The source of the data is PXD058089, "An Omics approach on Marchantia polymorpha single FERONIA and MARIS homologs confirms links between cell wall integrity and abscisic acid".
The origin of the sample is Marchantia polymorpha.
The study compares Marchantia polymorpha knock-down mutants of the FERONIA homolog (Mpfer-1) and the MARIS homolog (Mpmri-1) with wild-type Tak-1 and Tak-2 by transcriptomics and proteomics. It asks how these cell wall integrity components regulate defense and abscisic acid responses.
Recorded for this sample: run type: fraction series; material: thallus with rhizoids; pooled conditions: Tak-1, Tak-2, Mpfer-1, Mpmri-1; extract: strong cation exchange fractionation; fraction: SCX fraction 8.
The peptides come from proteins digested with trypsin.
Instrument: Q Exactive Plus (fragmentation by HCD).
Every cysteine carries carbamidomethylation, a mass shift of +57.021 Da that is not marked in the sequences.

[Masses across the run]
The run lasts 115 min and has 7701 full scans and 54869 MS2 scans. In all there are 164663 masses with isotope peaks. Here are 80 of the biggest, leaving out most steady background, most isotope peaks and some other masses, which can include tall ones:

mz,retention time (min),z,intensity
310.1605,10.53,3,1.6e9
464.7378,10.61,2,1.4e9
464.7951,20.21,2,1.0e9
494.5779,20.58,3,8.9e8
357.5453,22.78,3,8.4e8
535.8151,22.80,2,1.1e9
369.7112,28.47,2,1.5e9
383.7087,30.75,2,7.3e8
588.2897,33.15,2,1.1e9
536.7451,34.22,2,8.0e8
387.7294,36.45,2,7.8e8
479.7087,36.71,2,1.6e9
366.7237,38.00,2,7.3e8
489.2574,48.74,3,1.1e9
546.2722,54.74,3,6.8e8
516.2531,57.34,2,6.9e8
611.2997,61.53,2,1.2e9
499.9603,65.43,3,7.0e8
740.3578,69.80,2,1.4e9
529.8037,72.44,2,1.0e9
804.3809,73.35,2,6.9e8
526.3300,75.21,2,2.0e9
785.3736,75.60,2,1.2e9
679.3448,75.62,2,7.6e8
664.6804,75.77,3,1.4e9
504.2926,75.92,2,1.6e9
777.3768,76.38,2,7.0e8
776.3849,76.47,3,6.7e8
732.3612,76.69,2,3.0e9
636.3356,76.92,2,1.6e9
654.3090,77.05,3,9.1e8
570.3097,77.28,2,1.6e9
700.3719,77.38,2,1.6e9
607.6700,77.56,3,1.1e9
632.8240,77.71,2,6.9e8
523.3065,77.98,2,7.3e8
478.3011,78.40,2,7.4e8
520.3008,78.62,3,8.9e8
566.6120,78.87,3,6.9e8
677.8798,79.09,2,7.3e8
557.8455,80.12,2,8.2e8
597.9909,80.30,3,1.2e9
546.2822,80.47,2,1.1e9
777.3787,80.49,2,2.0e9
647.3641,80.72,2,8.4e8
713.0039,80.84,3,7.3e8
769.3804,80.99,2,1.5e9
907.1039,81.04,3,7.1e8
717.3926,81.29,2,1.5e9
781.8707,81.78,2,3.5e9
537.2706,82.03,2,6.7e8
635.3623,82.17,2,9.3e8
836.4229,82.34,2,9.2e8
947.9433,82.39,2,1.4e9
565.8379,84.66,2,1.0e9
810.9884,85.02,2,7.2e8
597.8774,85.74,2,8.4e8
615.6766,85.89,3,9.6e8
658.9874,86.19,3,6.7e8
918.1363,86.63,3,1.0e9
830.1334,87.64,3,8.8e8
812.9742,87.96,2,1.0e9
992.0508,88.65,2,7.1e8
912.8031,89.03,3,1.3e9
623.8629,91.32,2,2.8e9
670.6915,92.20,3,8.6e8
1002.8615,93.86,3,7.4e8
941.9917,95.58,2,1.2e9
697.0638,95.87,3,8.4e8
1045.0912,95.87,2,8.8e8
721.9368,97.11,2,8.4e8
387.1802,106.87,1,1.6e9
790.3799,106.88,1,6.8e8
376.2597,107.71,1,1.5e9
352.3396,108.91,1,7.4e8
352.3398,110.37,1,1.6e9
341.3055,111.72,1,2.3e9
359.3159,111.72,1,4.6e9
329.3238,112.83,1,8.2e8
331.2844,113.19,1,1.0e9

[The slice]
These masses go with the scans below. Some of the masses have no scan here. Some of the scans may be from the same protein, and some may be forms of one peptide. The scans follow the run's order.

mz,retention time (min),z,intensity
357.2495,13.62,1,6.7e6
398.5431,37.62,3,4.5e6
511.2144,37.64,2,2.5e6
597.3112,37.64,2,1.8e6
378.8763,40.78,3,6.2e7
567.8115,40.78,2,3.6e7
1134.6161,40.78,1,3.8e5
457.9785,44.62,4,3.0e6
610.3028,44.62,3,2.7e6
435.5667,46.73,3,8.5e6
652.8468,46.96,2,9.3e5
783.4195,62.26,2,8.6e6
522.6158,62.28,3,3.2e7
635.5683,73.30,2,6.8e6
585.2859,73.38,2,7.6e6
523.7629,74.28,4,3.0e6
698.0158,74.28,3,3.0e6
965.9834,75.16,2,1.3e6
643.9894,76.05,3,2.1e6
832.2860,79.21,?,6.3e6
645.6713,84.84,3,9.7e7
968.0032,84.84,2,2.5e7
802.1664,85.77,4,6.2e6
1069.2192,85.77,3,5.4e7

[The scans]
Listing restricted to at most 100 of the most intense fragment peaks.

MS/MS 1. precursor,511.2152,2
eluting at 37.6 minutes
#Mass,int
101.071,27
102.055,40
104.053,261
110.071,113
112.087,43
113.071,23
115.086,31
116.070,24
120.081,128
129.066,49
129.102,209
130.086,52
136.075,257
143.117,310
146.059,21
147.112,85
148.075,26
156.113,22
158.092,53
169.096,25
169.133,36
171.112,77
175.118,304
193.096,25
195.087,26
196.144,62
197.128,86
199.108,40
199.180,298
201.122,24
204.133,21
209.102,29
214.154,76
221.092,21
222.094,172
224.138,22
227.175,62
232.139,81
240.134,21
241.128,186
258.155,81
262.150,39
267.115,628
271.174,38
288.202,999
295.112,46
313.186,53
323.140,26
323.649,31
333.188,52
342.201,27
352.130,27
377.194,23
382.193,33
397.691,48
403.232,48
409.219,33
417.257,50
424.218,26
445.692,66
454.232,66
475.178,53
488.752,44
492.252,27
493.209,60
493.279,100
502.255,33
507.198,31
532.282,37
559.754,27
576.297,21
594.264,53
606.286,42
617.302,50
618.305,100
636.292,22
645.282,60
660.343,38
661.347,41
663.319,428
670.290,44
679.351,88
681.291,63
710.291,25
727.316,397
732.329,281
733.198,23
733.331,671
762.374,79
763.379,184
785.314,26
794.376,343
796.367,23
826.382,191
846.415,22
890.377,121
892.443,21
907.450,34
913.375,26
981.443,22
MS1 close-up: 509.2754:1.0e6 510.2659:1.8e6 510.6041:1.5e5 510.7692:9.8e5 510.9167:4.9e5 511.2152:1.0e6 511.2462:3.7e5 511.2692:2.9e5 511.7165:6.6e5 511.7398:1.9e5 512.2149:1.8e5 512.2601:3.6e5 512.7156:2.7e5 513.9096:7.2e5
Peak labels:
mz,ion
104.053,M immonium
112.087,R-NH3 immonium
120.081,F immonium
136.075,Y immonium
158.092,y1-NH3
175.118,y1
262.150,y2
267.115,a2
295.112,b2
352.130,b3
409.219,y3
445.692,y7++
492.252,y4-CH4SO
663.319,y6-CH4SO
670.290,y5
710.291,y6-NH3
727.316,y6
826.382,y7-CH4SO
890.377,y7
Putative peptide: MYGNM(+15.99)FSR, confident, 99%
From: peptidylprolyl isomerase (AXG93_2490s1560, A0A176W7I9)

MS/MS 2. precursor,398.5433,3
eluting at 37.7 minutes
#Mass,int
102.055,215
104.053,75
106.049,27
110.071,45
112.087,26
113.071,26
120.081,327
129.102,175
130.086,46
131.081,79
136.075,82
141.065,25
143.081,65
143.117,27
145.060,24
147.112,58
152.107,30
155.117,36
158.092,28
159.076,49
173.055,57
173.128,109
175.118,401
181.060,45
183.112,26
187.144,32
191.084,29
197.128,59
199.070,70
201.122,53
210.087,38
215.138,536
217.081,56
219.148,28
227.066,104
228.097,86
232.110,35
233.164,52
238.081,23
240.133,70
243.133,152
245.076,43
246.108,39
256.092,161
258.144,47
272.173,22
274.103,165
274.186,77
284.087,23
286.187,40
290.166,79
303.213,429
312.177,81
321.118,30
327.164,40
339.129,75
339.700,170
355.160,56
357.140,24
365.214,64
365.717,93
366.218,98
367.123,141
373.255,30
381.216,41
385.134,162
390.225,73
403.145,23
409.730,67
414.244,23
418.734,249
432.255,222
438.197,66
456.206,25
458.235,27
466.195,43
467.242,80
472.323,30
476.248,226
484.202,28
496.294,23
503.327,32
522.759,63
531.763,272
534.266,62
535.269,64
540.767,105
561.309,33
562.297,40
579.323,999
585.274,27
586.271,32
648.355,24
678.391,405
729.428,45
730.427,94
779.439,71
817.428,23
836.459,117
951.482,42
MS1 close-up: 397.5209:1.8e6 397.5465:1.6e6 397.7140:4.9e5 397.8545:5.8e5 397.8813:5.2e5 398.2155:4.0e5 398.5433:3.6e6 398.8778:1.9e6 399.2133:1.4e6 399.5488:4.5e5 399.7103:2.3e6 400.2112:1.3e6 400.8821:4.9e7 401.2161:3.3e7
Peak labels:
mz,ion
102.055,E immonium
112.087,R-NH3 immonium
120.081,F immonium
131.081,internal-GT-CO
141.065,internal-GT-H2O
145.060,internal-DG-CO
158.092,y1-NH3
159.076,internal-GT
173.055,internal-DG
173.128,internal-TV-CO
175.118,y1
183.112,internal-TV-H2O
201.122,internal-TV
215.138,a2
217.081,internal-ED-CO
227.066,internal-ED-H2O
240.133,internal-EK-H2O
243.133,b2
245.076,internal-ED
256.092,internal-DGT-H2O
258.144,internal-EK
274.103,internal-DGT
286.187,y2-NH3
290.166,y4++
303.213,y2
339.700,y5++
381.216,y6-H2O++
390.225,y6++
403.145,internal-EDGT
409.730,y7-H2O++
414.244,y3-H2O
418.734,y7++
432.255,y3
467.242,y8-H2O++
476.248,y8++
531.763,y9-H2O++
540.767,y9++
561.309,y4-H2O
562.297,y4-NH3
579.323,y4
678.391,y5
779.439,y6
836.459,y7
951.482,y8
Putative peptide: LEDGTVFEKR, confident, 99%
From: peptidylprolyl isomerase (AXG93_2490s1560, A0A176W7I9)

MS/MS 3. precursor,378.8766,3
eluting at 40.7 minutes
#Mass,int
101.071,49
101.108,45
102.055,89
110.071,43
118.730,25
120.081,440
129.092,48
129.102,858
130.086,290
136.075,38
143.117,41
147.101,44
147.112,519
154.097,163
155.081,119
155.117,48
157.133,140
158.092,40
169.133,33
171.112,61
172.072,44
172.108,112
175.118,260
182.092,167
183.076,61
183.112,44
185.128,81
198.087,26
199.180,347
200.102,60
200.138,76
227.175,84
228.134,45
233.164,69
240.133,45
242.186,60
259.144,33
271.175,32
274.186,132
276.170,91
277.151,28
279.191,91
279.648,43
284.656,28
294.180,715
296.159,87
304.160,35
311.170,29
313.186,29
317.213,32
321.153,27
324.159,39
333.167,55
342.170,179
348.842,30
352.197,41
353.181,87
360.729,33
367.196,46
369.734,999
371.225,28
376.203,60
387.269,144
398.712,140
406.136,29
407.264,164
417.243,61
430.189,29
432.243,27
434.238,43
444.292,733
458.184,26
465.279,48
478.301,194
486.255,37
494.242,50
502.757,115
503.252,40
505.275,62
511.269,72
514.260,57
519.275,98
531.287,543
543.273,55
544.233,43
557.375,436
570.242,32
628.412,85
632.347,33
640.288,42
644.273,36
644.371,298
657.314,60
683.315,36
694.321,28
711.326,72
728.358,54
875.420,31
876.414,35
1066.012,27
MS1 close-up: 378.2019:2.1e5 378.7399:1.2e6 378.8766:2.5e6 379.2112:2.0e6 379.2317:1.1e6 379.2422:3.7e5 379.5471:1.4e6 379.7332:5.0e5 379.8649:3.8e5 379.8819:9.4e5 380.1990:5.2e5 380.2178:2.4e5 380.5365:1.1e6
Peak labels:
mz,ion
101.108,K immonium
102.055,E immonium
120.081,F immonium
129.102,y1-H2O
130.086,y1-NH3
147.112,y1
242.186,b2
276.170,y2-H2O
277.151,y2-NH3
294.180,y2
371.225,b3
407.264,y3
430.189,internal-KEDG
478.301,y4
486.255,b4
502.757,y9-NH3++
511.269,y9++
543.273,b5
640.288,b6-NH3
657.314,b6
711.326,b7-NH3
728.358,b7
875.420,y8-H2O
876.414,y8-NH3
Putative peptide: LKEDGNALFK, confident, 99%
From: peptidylprolyl isomerase (AXG93_2490s1560, A0A176W7I9)
Likely co-fragmented peptide: QALGLVR/2 at m/z 378.74, with y1 175.118, b2 200.102, y2 274.186, b3 313.186, y3 387.269, y4 444.292, y5 557.375, y6 628.412

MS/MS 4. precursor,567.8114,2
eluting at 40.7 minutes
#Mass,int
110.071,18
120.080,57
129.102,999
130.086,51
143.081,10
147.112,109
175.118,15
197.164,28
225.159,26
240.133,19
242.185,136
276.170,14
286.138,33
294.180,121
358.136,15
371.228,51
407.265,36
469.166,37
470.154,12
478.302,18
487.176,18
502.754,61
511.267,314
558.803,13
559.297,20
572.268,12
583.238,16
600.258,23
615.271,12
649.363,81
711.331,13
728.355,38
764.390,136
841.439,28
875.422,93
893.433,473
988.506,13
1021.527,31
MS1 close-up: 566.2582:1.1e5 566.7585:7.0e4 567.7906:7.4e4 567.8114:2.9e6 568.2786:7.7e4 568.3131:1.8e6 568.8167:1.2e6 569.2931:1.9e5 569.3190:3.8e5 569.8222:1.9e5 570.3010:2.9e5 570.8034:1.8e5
Same neutral mass as scan 3, in a different charge state and at about the same time. The peaks in common include that scan's b2, b3, b7, y1, y2, y3, y4 and y9++.
Peak labels:
mz,ion
120.080,F immonium
129.102,y1-H2O
130.086,y1-NH3
147.112,y1
225.159,b2-NH3
242.185,b2
276.170,y2-H2O
294.180,y2
358.136,internal-DGNA
371.228,b3
407.265,y3
478.302,y4
502.754,y9-NH3++
511.267,y9++
558.803,precursor-H2O++
559.297,precursor-NH3++
649.363,y6
711.331,b7-NH3
728.355,b7
764.390,y7
841.439,b8
875.422,y8-H2O
893.433,y8
988.506,b9
1021.527,y9
Putative peptide: LKEDGNALFK, confident, 99%
From: peptidylprolyl isomerase (AXG93_2490s1560, A0A176W7I9)

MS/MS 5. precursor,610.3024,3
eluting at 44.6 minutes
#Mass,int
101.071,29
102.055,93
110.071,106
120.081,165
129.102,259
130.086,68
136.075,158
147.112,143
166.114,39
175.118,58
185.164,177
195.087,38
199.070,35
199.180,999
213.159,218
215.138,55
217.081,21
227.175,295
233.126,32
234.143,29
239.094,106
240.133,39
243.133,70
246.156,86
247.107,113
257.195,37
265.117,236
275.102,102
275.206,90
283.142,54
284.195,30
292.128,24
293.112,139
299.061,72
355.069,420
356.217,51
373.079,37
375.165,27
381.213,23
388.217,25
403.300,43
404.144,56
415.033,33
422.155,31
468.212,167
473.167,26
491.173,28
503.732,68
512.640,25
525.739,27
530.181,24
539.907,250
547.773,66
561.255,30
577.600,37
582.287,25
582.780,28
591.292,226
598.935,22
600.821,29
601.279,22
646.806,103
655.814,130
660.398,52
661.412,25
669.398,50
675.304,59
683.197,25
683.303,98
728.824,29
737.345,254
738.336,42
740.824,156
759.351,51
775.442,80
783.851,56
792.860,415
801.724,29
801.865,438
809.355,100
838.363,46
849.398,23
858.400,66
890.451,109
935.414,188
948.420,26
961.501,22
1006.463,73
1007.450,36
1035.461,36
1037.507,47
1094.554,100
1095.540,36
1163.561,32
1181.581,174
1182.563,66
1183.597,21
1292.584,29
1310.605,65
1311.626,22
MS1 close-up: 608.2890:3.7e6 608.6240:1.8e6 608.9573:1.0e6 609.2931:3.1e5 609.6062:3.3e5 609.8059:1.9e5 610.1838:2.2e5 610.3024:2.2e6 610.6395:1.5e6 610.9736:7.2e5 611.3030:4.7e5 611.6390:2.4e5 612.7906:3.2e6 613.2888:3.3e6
Peak labels:
mz,ion
101.071,Q immonium
102.055,E immonium
120.081,F immonium
129.102,y1-H2O
130.086,y1-NH3
136.075,Y immonium
147.112,y1
199.070,internal-ES-H2O
199.180,a2
215.138,internal-IE-CO
217.081,internal-ES
227.175,b2
243.133,internal-IE
257.195,y2-H2O
265.117,internal-EY-CO
275.102,internal-EY-H2O
275.206,y2
292.128,internal-SGF
293.112,internal-EY
356.217,b3
388.217,y6++
403.300,y3
404.144,internal-EYE-H2O
422.155,internal-EYE
547.773,y9++
582.287,y10-H2O++
582.780,y10-NH3++
591.292,y10++
646.806,y11-H2O++
655.814,y11++
660.398,y5
728.824,y12-NH3++
737.345,y12++
775.442,y6
792.860,y13-H2O++
801.865,y13++
849.398,y14-H2O++
858.400,y14++
890.451,y7
1037.507,y8
1094.554,y9
1163.561,y10-H2O
1181.581,y10
1310.605,y11
Putative peptide: LIEYESGFDDEQKKK, confident, 99%
From: peptidylprolyl isomerase (AXG93_2490s1560, A0A176W7I9)

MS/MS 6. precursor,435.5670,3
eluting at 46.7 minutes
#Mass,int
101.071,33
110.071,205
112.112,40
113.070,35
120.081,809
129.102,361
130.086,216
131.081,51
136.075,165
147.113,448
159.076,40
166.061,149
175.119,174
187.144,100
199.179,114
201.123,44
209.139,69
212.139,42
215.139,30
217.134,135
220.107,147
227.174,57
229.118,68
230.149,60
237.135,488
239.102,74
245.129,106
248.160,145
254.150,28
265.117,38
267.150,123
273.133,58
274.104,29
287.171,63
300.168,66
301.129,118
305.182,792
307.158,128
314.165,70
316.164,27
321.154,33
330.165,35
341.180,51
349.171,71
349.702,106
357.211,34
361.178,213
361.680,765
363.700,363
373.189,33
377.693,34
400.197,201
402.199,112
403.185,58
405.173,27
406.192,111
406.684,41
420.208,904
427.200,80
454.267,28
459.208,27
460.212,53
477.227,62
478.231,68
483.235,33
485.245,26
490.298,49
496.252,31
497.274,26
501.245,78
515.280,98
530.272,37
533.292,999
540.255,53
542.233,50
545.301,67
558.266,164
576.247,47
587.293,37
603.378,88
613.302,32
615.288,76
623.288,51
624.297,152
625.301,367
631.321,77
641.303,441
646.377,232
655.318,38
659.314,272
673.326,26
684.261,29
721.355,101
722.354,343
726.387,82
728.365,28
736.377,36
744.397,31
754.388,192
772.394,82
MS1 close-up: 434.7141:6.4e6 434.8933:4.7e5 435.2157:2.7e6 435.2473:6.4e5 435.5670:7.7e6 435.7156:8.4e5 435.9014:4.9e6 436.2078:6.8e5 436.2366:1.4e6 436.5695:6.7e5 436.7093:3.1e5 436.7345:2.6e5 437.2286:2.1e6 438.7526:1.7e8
Peak labels:
mz,ion
110.071,H immonium
129.102,y1-H2O
130.086,y1-NH3
131.081,internal-TG-CO
136.075,Y immonium
147.113,y1
159.076,internal-TG
187.144,internal-TL-CO
199.179,internal-LL-CO
201.123,internal-LD-CO
209.139,a2
215.139,internal-TL
227.174,internal-LL
229.118,internal-LD
230.149,y2-H2O
237.135,b2
248.160,y2
265.117,internal-YT
267.150,y5++
273.133,internal-HY-CO
274.104,internal-DGT
287.171,y3-H2O
301.129,internal-HY
305.182,y3
321.154,b6-H2O++
330.165,b6++
377.693,b7-H2O++
400.197,b3
402.199,y4-H2O
403.185,y4-NH3
420.208,y4
483.235,b4-H2O
501.245,b4
515.280,y5-H2O
530.272,a5
533.292,y5
540.255,b5-H2O
558.266,b5
631.321,a6
641.303,b6-H2O
646.377,y6
659.314,b6
754.388,b7-H2O
772.394,b7
Putative peptide: VHYTGTLLDGTK, confident, 99%
From: peptidylprolyl isomerase (AXG93_2490s1560, A0A176W7I9)
Likely co-fragmented peptide: FPFQSDK/2 at m/z 434.71, with b2 245.129, y3 349.171, y4 477.227, y5 624.297, y6 721.355

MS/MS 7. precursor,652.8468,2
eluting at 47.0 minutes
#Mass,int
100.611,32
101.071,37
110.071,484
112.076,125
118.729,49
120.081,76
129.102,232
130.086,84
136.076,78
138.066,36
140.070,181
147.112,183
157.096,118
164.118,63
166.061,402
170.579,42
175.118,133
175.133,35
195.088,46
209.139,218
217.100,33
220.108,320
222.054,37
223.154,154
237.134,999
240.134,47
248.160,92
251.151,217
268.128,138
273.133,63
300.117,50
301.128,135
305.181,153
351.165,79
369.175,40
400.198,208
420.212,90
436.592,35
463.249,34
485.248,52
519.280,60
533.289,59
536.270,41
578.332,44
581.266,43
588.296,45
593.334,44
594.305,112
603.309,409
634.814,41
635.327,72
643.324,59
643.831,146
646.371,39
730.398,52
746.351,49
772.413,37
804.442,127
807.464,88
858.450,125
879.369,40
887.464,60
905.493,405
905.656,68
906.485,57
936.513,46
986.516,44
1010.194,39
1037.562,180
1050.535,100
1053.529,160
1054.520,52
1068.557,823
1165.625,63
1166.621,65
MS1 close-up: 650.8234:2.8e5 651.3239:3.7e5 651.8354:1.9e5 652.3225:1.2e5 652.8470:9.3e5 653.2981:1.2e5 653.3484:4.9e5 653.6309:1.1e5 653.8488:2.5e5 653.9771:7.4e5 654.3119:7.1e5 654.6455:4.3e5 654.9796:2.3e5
Same neutral mass as scan 6, in a different charge state and at about the same time. Shared peaks include scan 6's b2, b3, y1, y2, y3, y4, y5 and y6.
Peak labels:
mz,ion
110.071,H immonium
129.102,y1-H2O
130.086,y1-NH3
136.076,Y immonium
147.112,y1
209.139,a2
237.134,b2
248.160,y2
273.133,internal-HY-CO
301.128,internal-HY
305.181,y3
400.198,b3
420.212,y4
533.289,y5
594.305,y11-H2O++
603.309,y11++
643.831,precursor-H2O++
646.371,y6
730.398,y7-NH3
804.442,y8
905.493,y9
1050.535,y10-H2O
1068.557,y10
Putative peptide: VHYTGTLLDGTK, confident, 99%
From: peptidylprolyl isomerase (AXG93_2490s1560, A0A176W7I9)

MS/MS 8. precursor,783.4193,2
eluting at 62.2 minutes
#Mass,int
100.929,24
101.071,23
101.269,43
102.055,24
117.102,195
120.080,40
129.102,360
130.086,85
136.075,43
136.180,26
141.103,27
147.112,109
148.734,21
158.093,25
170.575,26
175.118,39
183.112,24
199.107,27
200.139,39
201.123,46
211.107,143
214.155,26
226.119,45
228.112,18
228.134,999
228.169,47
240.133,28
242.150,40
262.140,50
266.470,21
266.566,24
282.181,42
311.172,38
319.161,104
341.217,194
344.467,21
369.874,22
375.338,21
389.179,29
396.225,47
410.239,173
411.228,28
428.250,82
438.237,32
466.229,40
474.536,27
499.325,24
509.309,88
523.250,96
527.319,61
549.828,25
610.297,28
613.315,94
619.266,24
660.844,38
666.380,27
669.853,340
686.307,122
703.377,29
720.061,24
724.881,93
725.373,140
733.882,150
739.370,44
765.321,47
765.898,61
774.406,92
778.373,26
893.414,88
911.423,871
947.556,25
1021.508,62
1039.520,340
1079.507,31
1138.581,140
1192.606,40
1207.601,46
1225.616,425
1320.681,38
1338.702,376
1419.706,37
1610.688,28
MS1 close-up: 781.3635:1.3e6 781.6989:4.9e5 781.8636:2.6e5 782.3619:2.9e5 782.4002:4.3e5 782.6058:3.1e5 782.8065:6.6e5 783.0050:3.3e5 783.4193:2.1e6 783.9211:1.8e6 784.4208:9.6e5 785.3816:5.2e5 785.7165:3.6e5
Peak labels:
mz,ion
101.071,Q immonium
120.080,F immonium
129.102,y1-H2O
130.086,y1-NH3
136.075,Y immonium
147.112,y1
183.112,internal-LS-H2O
200.139,a2
201.123,internal-LS
211.107,b2-NH3
214.155,internal-QL-CO
226.119,internal-PQ
228.134,b2
228.169,internal-VK
242.150,internal-QL
262.140,y2
319.161,y3
341.217,b3
389.179,internal-PQY
410.239,b4-H2O
411.228,b4-NH3
428.250,b4
466.229,y4
499.325,a5
509.309,b5-H2O
523.250,y5
527.319,b5
613.315,y11++
660.844,y12-H2O++
669.853,y12++
686.307,y6
724.881,y13-H2O++
725.373,y13-NH3++
733.882,y13++
774.406,precursor-H2O++
893.414,y8-H2O
911.423,y8
1021.508,y9-H2O
1039.520,y9
1138.581,y10
1207.601,y11-H2O
1225.616,y11
1320.681,y12-H2O
1338.702,y12
1419.706,b13
Putative peptide: VQLSVKPQYGFGDK, confident, 99%
From: peptidylprolyl isomerase (AXG93_2490s1560, A0A176W7I9)

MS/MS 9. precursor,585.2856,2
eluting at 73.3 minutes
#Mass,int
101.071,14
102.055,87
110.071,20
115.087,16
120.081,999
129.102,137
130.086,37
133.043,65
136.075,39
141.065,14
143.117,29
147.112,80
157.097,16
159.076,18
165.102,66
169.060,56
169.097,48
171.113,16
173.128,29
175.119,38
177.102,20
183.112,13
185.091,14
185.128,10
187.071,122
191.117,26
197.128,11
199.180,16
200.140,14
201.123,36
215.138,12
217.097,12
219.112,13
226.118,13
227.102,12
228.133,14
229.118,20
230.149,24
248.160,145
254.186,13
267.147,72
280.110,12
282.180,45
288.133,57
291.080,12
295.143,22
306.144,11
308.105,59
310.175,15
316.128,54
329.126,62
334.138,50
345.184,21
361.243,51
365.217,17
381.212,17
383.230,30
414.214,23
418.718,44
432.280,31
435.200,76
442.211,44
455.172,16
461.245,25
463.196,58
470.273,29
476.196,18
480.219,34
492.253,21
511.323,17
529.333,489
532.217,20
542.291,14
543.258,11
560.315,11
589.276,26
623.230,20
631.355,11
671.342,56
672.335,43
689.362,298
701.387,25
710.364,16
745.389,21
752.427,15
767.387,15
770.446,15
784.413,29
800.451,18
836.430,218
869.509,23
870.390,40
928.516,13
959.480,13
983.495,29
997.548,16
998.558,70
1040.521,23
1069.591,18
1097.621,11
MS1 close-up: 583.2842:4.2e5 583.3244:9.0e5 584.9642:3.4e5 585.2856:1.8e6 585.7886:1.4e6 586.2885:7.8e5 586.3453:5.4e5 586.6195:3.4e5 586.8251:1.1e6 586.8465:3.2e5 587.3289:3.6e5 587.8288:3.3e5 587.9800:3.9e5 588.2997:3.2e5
Peak labels:
mz,ion
102.055,a1
120.081,F immonium
129.102,y1-H2O
130.086,y1-NH3
133.043,C(cam) immonium
147.112,y1
159.076,a2
169.060,b2-H2O
169.097,internal-PA
185.128,internal-AI
187.071,b2
197.128,internal-IT-H2O
215.138,internal-IT
230.149,y2-H2O
248.160,y2
267.147,internal-FF-CO
280.110,internal-FC-CO
282.180,internal-PAI
295.143,internal-FF
306.144,a3
308.105,internal-FC
316.128,b3-H2O
329.126,internal-CPA
334.138,b3
345.184,y6++
361.243,y3
383.230,internal-PAIT
418.718,y7++
432.280,y4
442.211,internal-CPAI
455.172,internal-FFC
463.196,b4-H2O
476.196,internal-FCPA
492.253,y8++
511.323,y5-H2O
529.333,y5
623.230,b5-H2O
672.335,y6-NH3
689.362,y6
836.430,y7
983.495,y8
1040.521,y9
Putative peptide: EGFFCPAITK, confident, 99%
From: peptidylprolyl isomerase (AXG93_2490s1560, A0A176W7I9)

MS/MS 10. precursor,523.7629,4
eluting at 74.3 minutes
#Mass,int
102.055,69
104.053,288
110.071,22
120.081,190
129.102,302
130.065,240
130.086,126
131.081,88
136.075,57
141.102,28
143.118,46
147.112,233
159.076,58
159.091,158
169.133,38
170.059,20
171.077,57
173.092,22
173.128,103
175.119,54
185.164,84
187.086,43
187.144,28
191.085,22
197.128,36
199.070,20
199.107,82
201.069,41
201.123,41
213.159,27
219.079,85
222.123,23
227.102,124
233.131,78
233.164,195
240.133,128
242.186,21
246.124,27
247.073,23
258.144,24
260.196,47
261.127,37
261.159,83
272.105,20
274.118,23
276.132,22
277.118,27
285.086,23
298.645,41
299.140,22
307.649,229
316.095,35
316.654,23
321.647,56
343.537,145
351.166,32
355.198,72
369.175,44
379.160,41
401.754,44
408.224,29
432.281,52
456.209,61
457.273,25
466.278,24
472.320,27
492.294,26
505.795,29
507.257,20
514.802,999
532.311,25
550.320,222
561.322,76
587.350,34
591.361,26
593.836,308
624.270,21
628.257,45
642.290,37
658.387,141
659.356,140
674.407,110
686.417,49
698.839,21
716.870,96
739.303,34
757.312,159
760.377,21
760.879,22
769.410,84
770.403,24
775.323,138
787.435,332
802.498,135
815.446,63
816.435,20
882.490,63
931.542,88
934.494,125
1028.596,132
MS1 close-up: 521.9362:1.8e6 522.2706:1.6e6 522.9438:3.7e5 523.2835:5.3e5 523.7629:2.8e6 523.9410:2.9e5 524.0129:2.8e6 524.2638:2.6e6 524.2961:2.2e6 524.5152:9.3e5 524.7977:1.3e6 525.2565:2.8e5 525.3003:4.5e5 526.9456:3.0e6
Peak labels:
mz,ion
102.055,a1
104.053,M immonium
129.102,y1-H2O
130.086,y1-NH3
131.081,internal-SA-CO
147.112,y1
159.076,internal-SA
159.091,W immonium
173.092,internal-TA
191.085,internal-MS-CO
199.107,internal-PE-CO
201.069,internal-MS-H2O
219.079,internal-MS
227.102,internal-PE
240.133,b2-H2O
242.186,y2-H2O
246.124,internal-SW-CO
247.073,internal-DM
258.144,b2
260.196,y2
274.118,internal-SW
321.647,b5-H2O++
343.537,y9+++
355.198,internal-PEK
369.175,b3-H2O
379.160,b6-H2O++
401.754,y7++
432.281,y4
456.209,b4-H2O
457.273,y8-H2O++
466.278,y8++
505.795,y9-H2O++
514.802,y9++
550.320,y10++
561.322,y5
593.836,y11++
642.290,b5-H2O
659.356,y12++
674.407,y6
716.870,y13++
757.312,b6-H2O
775.323,b6
802.498,y7
931.542,y8
1028.596,y9
Putative peptide: EKESWDMSAPEKIETAIK, confident, 99%
From: peptidylprolyl isomerase (AXG93_2490s1560, A0A176W7I9)

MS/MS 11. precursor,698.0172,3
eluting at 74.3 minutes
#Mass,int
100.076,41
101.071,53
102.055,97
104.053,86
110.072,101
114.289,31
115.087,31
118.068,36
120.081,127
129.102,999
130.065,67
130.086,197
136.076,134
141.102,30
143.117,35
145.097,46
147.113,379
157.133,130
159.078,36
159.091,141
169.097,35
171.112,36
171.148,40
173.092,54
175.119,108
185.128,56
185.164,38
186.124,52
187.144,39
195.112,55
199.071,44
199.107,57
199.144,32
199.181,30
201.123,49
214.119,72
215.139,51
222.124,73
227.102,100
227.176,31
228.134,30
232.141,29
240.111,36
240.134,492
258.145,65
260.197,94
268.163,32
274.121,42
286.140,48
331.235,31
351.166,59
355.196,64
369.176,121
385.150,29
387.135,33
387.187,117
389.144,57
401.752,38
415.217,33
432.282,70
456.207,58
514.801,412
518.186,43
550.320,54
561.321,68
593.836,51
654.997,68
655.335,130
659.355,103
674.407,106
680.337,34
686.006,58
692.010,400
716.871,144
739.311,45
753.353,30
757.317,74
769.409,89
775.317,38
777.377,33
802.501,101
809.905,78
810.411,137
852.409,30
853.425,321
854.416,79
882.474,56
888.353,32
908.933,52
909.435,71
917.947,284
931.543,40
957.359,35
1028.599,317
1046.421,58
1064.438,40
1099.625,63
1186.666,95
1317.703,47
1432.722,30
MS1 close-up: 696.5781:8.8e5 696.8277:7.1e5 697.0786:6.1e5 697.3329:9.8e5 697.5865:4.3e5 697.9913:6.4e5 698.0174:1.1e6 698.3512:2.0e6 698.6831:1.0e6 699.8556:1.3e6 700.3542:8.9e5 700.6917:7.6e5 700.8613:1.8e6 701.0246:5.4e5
The same neutral mass as scan 10, at another charge and at about the same time. Recurring here: scan 10's y7++, y8, y9, y9++, y10++, y11++, y12++ and y13++.
Peak labels:
mz,ion
102.055,a1
104.053,M immonium
129.102,y1-H2O
130.086,y1-NH3
141.102,internal-AP-CO
145.097,internal-TA-CO
147.113,y1
157.133,internal-AI-CO
159.091,W immonium
169.097,internal-AP
173.092,internal-TA
185.128,internal-AI
199.107,internal-PE-CO
227.102,internal-PE
240.134,b2-H2O
258.145,b2
260.197,y2
331.235,y3
355.196,internal-PEK
369.176,b3-H2O
387.187,b3
389.144,internal-SWD
401.752,y7++
415.217,internal-IETA
432.282,y4
456.207,b4-H2O
514.801,y9++
518.186,internal-ESWD
550.320,y10++
561.321,y5
593.836,y11++
654.997,y17+++
655.335,y17+++ isotope
659.355,y12++
674.407,y6
692.010,precursor-H2O+++
716.871,y13++
757.317,b6-H2O
775.317,b6
802.501,y7
809.905,y14++
810.411,y14++ isotope
853.425,y15++
888.353,b7-H2O
908.933,y16-H2O++
909.435,y16-NH3++
917.947,y16++
931.543,y8
1028.599,y9
1046.421,b9-H2O
1064.438,b9
1099.625,y10
1186.666,y11
1317.703,y12
1432.722,y13
Putative peptide: EKESWDMSAPEKIETAIK, confident, 99%
From: peptidylprolyl isomerase (AXG93_2490s1560, A0A176W7I9)

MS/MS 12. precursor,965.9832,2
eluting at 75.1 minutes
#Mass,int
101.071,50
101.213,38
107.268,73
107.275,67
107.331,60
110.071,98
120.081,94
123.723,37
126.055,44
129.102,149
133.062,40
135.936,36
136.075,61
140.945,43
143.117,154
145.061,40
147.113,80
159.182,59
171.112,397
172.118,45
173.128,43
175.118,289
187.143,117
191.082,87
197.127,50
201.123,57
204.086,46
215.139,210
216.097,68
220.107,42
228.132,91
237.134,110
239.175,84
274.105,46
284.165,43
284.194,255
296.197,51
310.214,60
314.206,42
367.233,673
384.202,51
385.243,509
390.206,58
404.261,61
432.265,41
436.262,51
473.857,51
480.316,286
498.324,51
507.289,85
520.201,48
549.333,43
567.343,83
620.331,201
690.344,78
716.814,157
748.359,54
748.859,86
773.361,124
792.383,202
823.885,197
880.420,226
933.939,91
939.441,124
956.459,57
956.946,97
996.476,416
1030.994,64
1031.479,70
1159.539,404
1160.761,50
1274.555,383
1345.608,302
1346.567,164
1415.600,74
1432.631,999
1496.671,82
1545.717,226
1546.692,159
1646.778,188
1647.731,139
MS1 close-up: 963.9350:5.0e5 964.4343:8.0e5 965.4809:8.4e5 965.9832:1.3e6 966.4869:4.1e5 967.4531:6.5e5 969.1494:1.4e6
Peak labels:
mz,ion
120.081,F immonium
136.075,Y immonium
143.117,a2
171.112,b2
172.118,b2 isotope
173.128,internal-IS-CO
175.118,y1
187.143,internal-IT-CO
197.127,internal-IT-H2O
201.123,internal-IS
215.139,internal-IT
284.194,b3
296.197,internal-VIT-H2O
314.206,internal-VIT
367.233,b4-H2O
385.243,b4
404.261,y3
480.316,b5-H2O
498.324,b5
567.343,b6-H2O
620.331,y5
716.814,y13++
773.361,y14++
792.383,y7
823.885,y15++
880.420,y16++
939.441,y8
956.459,precursor-H2O++
996.476,y9
1159.539,y10
1274.555,y11
1345.608,y12
1415.600,y13-NH3
1432.631,y13
1545.717,y14
1646.778,y15
Putative peptide: AVITISADYGFGDSETKR selected as M+1, confident, 99%
From: peptidylprolyl isomerase (AXG93_2490s1560, A0A176W7I9)

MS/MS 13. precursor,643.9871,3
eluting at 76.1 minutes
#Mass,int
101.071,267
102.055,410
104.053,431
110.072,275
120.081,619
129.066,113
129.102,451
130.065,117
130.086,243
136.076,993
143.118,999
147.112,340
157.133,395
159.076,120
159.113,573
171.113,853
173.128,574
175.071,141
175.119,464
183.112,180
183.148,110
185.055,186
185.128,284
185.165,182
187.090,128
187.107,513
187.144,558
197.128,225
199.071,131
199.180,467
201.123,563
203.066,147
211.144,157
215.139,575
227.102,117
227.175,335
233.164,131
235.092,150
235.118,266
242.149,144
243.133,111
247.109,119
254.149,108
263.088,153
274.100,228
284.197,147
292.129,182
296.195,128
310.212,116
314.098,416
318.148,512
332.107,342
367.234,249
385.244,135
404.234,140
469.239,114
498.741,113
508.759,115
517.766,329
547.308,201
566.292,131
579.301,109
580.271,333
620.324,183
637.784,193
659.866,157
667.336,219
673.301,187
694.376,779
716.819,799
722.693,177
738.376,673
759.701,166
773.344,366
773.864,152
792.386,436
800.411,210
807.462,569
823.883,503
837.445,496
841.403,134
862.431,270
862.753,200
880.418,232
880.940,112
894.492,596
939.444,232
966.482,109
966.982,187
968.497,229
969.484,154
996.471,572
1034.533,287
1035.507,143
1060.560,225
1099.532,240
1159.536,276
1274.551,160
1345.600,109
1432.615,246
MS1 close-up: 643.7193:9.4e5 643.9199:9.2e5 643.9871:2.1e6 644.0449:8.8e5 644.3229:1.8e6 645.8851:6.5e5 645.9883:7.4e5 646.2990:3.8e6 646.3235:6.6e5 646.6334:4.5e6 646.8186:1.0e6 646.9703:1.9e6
Peak labels:
mz,ion
102.055,E immonium
120.081,F immonium
136.076,Y immonium
143.118,a2
171.113,b2
175.119,y1
274.100,internal-SAD
284.197,b3
314.098,internal-DSE-H2O
332.107,internal-DSE
367.234,b4-H2O
385.244,b4
498.741,y9++
580.271,y10++
637.784,y11++
673.301,y12++
716.819,y13++
792.386,y7
823.883,y15++
880.418,y16++
939.444,y8
996.471,y9
1159.536,y10
1274.551,y11
1345.600,y12
1432.615,y13
Putative peptide: AVITISADYGFGDSETKR, confident, 99%
From: peptidylprolyl isomerase (AXG93_2490s1560, A0A176W7I9)

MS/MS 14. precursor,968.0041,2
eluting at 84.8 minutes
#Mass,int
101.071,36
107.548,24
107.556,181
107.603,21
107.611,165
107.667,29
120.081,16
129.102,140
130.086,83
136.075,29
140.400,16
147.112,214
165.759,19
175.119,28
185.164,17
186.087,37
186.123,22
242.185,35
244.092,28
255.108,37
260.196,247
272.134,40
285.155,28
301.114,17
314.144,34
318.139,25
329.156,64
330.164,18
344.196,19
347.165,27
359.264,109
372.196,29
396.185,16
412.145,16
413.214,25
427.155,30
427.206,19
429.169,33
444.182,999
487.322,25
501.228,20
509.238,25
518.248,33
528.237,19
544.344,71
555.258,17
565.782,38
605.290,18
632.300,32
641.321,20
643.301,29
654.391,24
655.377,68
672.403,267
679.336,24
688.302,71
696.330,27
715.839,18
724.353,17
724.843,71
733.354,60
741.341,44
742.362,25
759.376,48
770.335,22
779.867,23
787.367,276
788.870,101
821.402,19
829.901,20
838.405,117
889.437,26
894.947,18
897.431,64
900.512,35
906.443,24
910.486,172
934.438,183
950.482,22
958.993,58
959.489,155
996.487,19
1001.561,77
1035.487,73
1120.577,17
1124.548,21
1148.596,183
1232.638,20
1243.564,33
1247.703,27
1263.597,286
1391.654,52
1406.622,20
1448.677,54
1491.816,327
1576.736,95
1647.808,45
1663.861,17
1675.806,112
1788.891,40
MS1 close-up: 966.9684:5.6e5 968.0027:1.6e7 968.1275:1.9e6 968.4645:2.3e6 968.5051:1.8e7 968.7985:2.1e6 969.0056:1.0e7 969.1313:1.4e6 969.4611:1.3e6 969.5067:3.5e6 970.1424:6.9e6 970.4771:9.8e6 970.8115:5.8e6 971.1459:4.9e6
Peak labels:
mz,ion
101.071,Q immonium
120.081,F immonium
129.102,y1-H2O
130.086,y1-NH3
147.112,y1
186.087,internal-QG
242.185,y2-H2O
244.092,internal-DQ
255.108,b2-NH3
260.196,y2
272.134,b2
285.155,internal-GQV
301.114,internal-DQG
314.144,internal-QGQ
329.156,b3
330.164,internal-TLD
344.196,internal-PFV
359.264,y3
413.214,internal-QGQV
427.155,b4-NH3
429.169,internal-DQGQ
444.182,b4
487.322,y4
509.238,b9-H2O++
518.248,b9++
544.344,y5
565.782,b10-H2O++
632.300,b11++
655.377,y6-NH3
672.403,y6
688.302,b6
696.330,b12++
715.839,b13-H2O++
724.843,b13++
759.376,a7
779.867,b14-H2O++
787.367,b7
788.870,b14++
838.405,b15++
894.947,b16++
900.512,y8
906.443,a8
910.486,y16++
934.438,b8
958.993,precursor-H2O++
959.489,precursor-NH3++
1001.561,y9
1035.487,b9
1247.703,y11
1263.597,b11
1391.654,b12
1448.677,b13
1491.816,y13
1576.736,b14
1647.808,a15
1663.861,y15
1675.806,b15
1788.891,b16
Putative peptide: DRGDPFVFTLDQGQVIK, confident, 99%
From: peptidylprolyl isomerase (AXG93_2490s1560, A0A176W7I9)

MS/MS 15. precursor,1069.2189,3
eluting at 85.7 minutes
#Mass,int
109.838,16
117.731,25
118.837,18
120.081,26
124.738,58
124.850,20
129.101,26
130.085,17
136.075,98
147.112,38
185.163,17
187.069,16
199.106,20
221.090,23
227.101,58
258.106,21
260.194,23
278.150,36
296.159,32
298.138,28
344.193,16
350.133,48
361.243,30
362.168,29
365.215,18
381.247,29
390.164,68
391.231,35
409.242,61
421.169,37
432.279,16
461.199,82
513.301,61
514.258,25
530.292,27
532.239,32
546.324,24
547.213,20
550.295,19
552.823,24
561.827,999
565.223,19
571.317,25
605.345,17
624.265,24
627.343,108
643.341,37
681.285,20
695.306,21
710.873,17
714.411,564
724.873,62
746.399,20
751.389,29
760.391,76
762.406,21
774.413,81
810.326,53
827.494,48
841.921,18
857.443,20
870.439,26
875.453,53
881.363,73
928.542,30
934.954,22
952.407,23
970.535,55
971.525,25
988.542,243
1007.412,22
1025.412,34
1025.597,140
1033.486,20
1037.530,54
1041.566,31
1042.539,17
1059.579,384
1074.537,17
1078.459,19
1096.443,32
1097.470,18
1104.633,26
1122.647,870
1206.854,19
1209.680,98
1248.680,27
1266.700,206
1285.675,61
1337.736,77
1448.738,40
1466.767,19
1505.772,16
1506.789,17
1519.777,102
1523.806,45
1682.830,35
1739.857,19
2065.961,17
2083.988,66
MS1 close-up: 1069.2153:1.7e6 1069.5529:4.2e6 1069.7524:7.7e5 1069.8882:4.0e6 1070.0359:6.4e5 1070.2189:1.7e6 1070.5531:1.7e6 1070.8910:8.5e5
Peak labels:
mz,ion
120.081,F immonium
129.101,y1-H2O
130.085,y1-NH3
136.075,Y immonium
147.112,y1
187.069,internal-GE
199.106,internal-PT
221.090,internal-YG
227.101,internal-PE
258.106,internal-EQ
260.194,y2
278.150,internal-PPT-H2O
296.159,internal-PPT
298.138,b3-NH3
350.133,internal-YGE
361.243,y3
390.164,internal-PEY
409.242,internal-PPTI
421.169,internal-AYGE
432.279,y4
461.199,internal-APEY
513.301,y10++
514.258,b5
530.292,b10++
546.324,y5
552.823,y11-H2O++
561.827,y11++
605.345,y12++
624.265,internal-PEYAY
627.343,b6
643.341,b12++
681.285,internal-PEYAYG
714.411,y7
724.873,b13++
751.389,b14-H2O++
760.391,b14++
762.406,y16++
774.413,b7
827.494,y8
841.921,b15++
857.443,b8-H2O
870.439,b16++
875.453,b8
928.542,y9
934.954,b17++
970.535,b9-H2O
971.525,b9-NH3
988.542,b9
1025.597,y10
1033.486,b20-H2O++
1041.566,b10-H2O
1059.579,b10
1104.633,y11-H2O
1122.647,y11
1209.680,y12
1248.680,y13-H2O
1266.700,y13
1285.675,b12
1337.736,y14
1448.738,b13
1466.767,y15
1519.777,b14
1523.806,y16
1682.830,b15
1739.857,b16
2065.961,b20-H2O
2083.988,b20
Putative peptide: KGEQAIFTIAPEYAYGEAGSPPTIPANATLK, confident, 99%
From: peptidylprolyl isomerase (AXG93_2490s1560, A0A176W7I9)

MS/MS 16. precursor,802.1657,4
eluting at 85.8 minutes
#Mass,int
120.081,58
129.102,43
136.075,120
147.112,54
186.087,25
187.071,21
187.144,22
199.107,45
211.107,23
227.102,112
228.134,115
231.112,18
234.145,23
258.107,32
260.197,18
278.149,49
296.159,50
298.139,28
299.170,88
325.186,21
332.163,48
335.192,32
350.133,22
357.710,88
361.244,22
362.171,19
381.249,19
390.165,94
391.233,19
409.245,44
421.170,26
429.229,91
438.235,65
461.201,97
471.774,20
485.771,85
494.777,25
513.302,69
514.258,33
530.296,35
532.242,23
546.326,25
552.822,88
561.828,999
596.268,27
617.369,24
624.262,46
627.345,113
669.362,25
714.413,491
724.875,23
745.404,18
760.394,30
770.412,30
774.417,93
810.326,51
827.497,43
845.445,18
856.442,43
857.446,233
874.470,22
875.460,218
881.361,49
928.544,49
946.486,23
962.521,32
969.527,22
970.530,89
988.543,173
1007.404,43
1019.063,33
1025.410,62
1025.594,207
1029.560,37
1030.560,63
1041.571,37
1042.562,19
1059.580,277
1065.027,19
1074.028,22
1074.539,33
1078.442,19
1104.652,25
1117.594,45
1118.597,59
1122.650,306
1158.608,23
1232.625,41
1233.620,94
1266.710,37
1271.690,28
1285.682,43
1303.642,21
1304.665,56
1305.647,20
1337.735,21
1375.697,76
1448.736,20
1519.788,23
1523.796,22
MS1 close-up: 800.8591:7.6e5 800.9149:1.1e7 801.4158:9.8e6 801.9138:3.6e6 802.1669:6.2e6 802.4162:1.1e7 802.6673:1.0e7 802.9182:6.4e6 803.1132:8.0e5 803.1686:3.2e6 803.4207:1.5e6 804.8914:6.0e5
Same neutral mass as scan 15, in a different charge state and at about the same time. Recurring here: that scan's y9, y10, y10++, y11, y11++, y13, y14 and y16.
Peak labels:
mz,ion
120.081,F immonium
129.102,y1-H2O
136.075,Y immonium
147.112,y1
186.087,internal-AN
187.071,internal-GE
199.107,internal-PT
227.102,internal-PE
258.107,internal-EQ
260.197,y2
278.149,internal-PPT-H2O
296.159,internal-PPT
298.139,b3-NH3
350.133,internal-YGE
357.710,y7++
361.244,y3
390.165,internal-PEY
409.245,internal-PPTI
421.170,internal-AYGE
429.229,b8-H2O++
438.235,b8++
461.201,internal-APEY
485.771,b9-H2O++
494.777,b9++
513.302,y10++
514.258,b5
530.296,b10++
546.326,y5
552.822,y11-H2O++
561.828,y11++
617.369,y6
624.262,internal-PEYAY
627.345,b6
669.362,y14++
714.413,y7
724.875,b13++
760.394,b14++
774.417,b7
827.497,y8
857.446,b8-H2O
875.460,b8
928.544,y9
970.530,b9-H2O
988.543,b9
1025.594,y10
1041.571,b10-H2O
1042.562,b10-NH3
1059.580,b10
1065.027,y21-H2O++
1074.028,y21++
1074.539,y21++ isotope
1104.652,y11-H2O
1122.650,y11
1266.710,y13
1285.682,b12
1337.735,y14
1448.736,b13
1519.788,b14
1523.796,y16
Putative peptide: KGEQAIFTIAPEYAYGEAGSPPTIPANATLK, confident, 99%
From: peptidylprolyl isomerase (AXG93_2490s1560, A0A176W7I9)

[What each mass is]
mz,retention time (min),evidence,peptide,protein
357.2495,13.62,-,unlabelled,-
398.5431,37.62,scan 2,LEDGTVFEKR,peptidylprolyl isomerase (A0A176W7I9)
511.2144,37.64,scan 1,MYGNM(+15.99)FSR,peptidylprolyl isomerase (A0A176W7I9)
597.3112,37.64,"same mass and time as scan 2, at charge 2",LEDGTVFEKR,peptidylprolyl isomerase (A0A176W7I9)
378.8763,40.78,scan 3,LKEDGNALFK,peptidylprolyl isomerase (A0A176W7I9)
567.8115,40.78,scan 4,LKEDGNALFK,peptidylprolyl isomerase (A0A176W7I9)
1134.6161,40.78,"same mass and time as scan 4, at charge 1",LKEDGNALFK,peptidylprolyl isomerase (A0A176W7I9)
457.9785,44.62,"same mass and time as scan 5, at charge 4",LIEYESGFDDEQKKK,peptidylprolyl isomerase (A0A176W7I9)
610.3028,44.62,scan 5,LIEYESGFDDEQKKK,peptidylprolyl isomerase (A0A176W7I9)
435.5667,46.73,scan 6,VHYTGTLLDGTK,peptidylprolyl isomerase (A0A176W7I9)
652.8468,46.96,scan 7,VHYTGTLLDGTK,peptidylprolyl isomerase (A0A176W7I9)
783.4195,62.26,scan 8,VQLSVKPQYGFGDK,peptidylprolyl isomerase (A0A176W7I9)
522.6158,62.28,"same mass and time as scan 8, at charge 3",VQLSVKPQYGFGDK,peptidylprolyl isomerase (A0A176W7I9)
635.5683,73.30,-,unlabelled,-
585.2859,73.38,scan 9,EGFFCPAITK,peptidylprolyl isomerase (A0A176W7I9)
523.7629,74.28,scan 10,EKESWDMSAPEKIETAIK,peptidylprolyl isomerase (A0A176W7I9)
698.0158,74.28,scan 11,EKESWDMSAPEKIETAIK,peptidylprolyl isomerase (A0A176W7I9)
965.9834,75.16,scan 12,AVITISADYGFGDSETKR selected as M+1,peptidylprolyl isomerase (A0A176W7I9)
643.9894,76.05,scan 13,AVITISADYGFGDSETKR,peptidylprolyl isomerase (A0A176W7I9)
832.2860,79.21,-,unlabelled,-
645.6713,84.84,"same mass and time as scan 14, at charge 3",DRGDPFVFTLDQGQVIK,peptidylprolyl isomerase (A0A176W7I9)
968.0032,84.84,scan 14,DRGDPFVFTLDQGQVIK,peptidylprolyl isomerase (A0A176W7I9)
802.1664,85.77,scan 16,KGEQAIFTIAPEYAYGEAGSPPTIPANATLK,peptidylprolyl isomerase (A0A176W7I9)
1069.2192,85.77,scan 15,KGEQAIFTIAPEYAYGEAGSPPTIPANATLK,peptidylprolyl isomerase (A0A176W7I9)

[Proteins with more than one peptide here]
- Scans 1, 2, 3, 4, 5, 6, 7, 8, 9, 10, 11, 12, 13, 14, 15 and 16: 11 peptides of peptidylprolyl isomerase (AXG93_2490s1560, A0A176W7I9). These scans cover residues 67-78, 84-100, 111-141, 209-218, 229-242, 308-317, 351-368, 391-418, 435-449 and 546-553 of its 579 residues.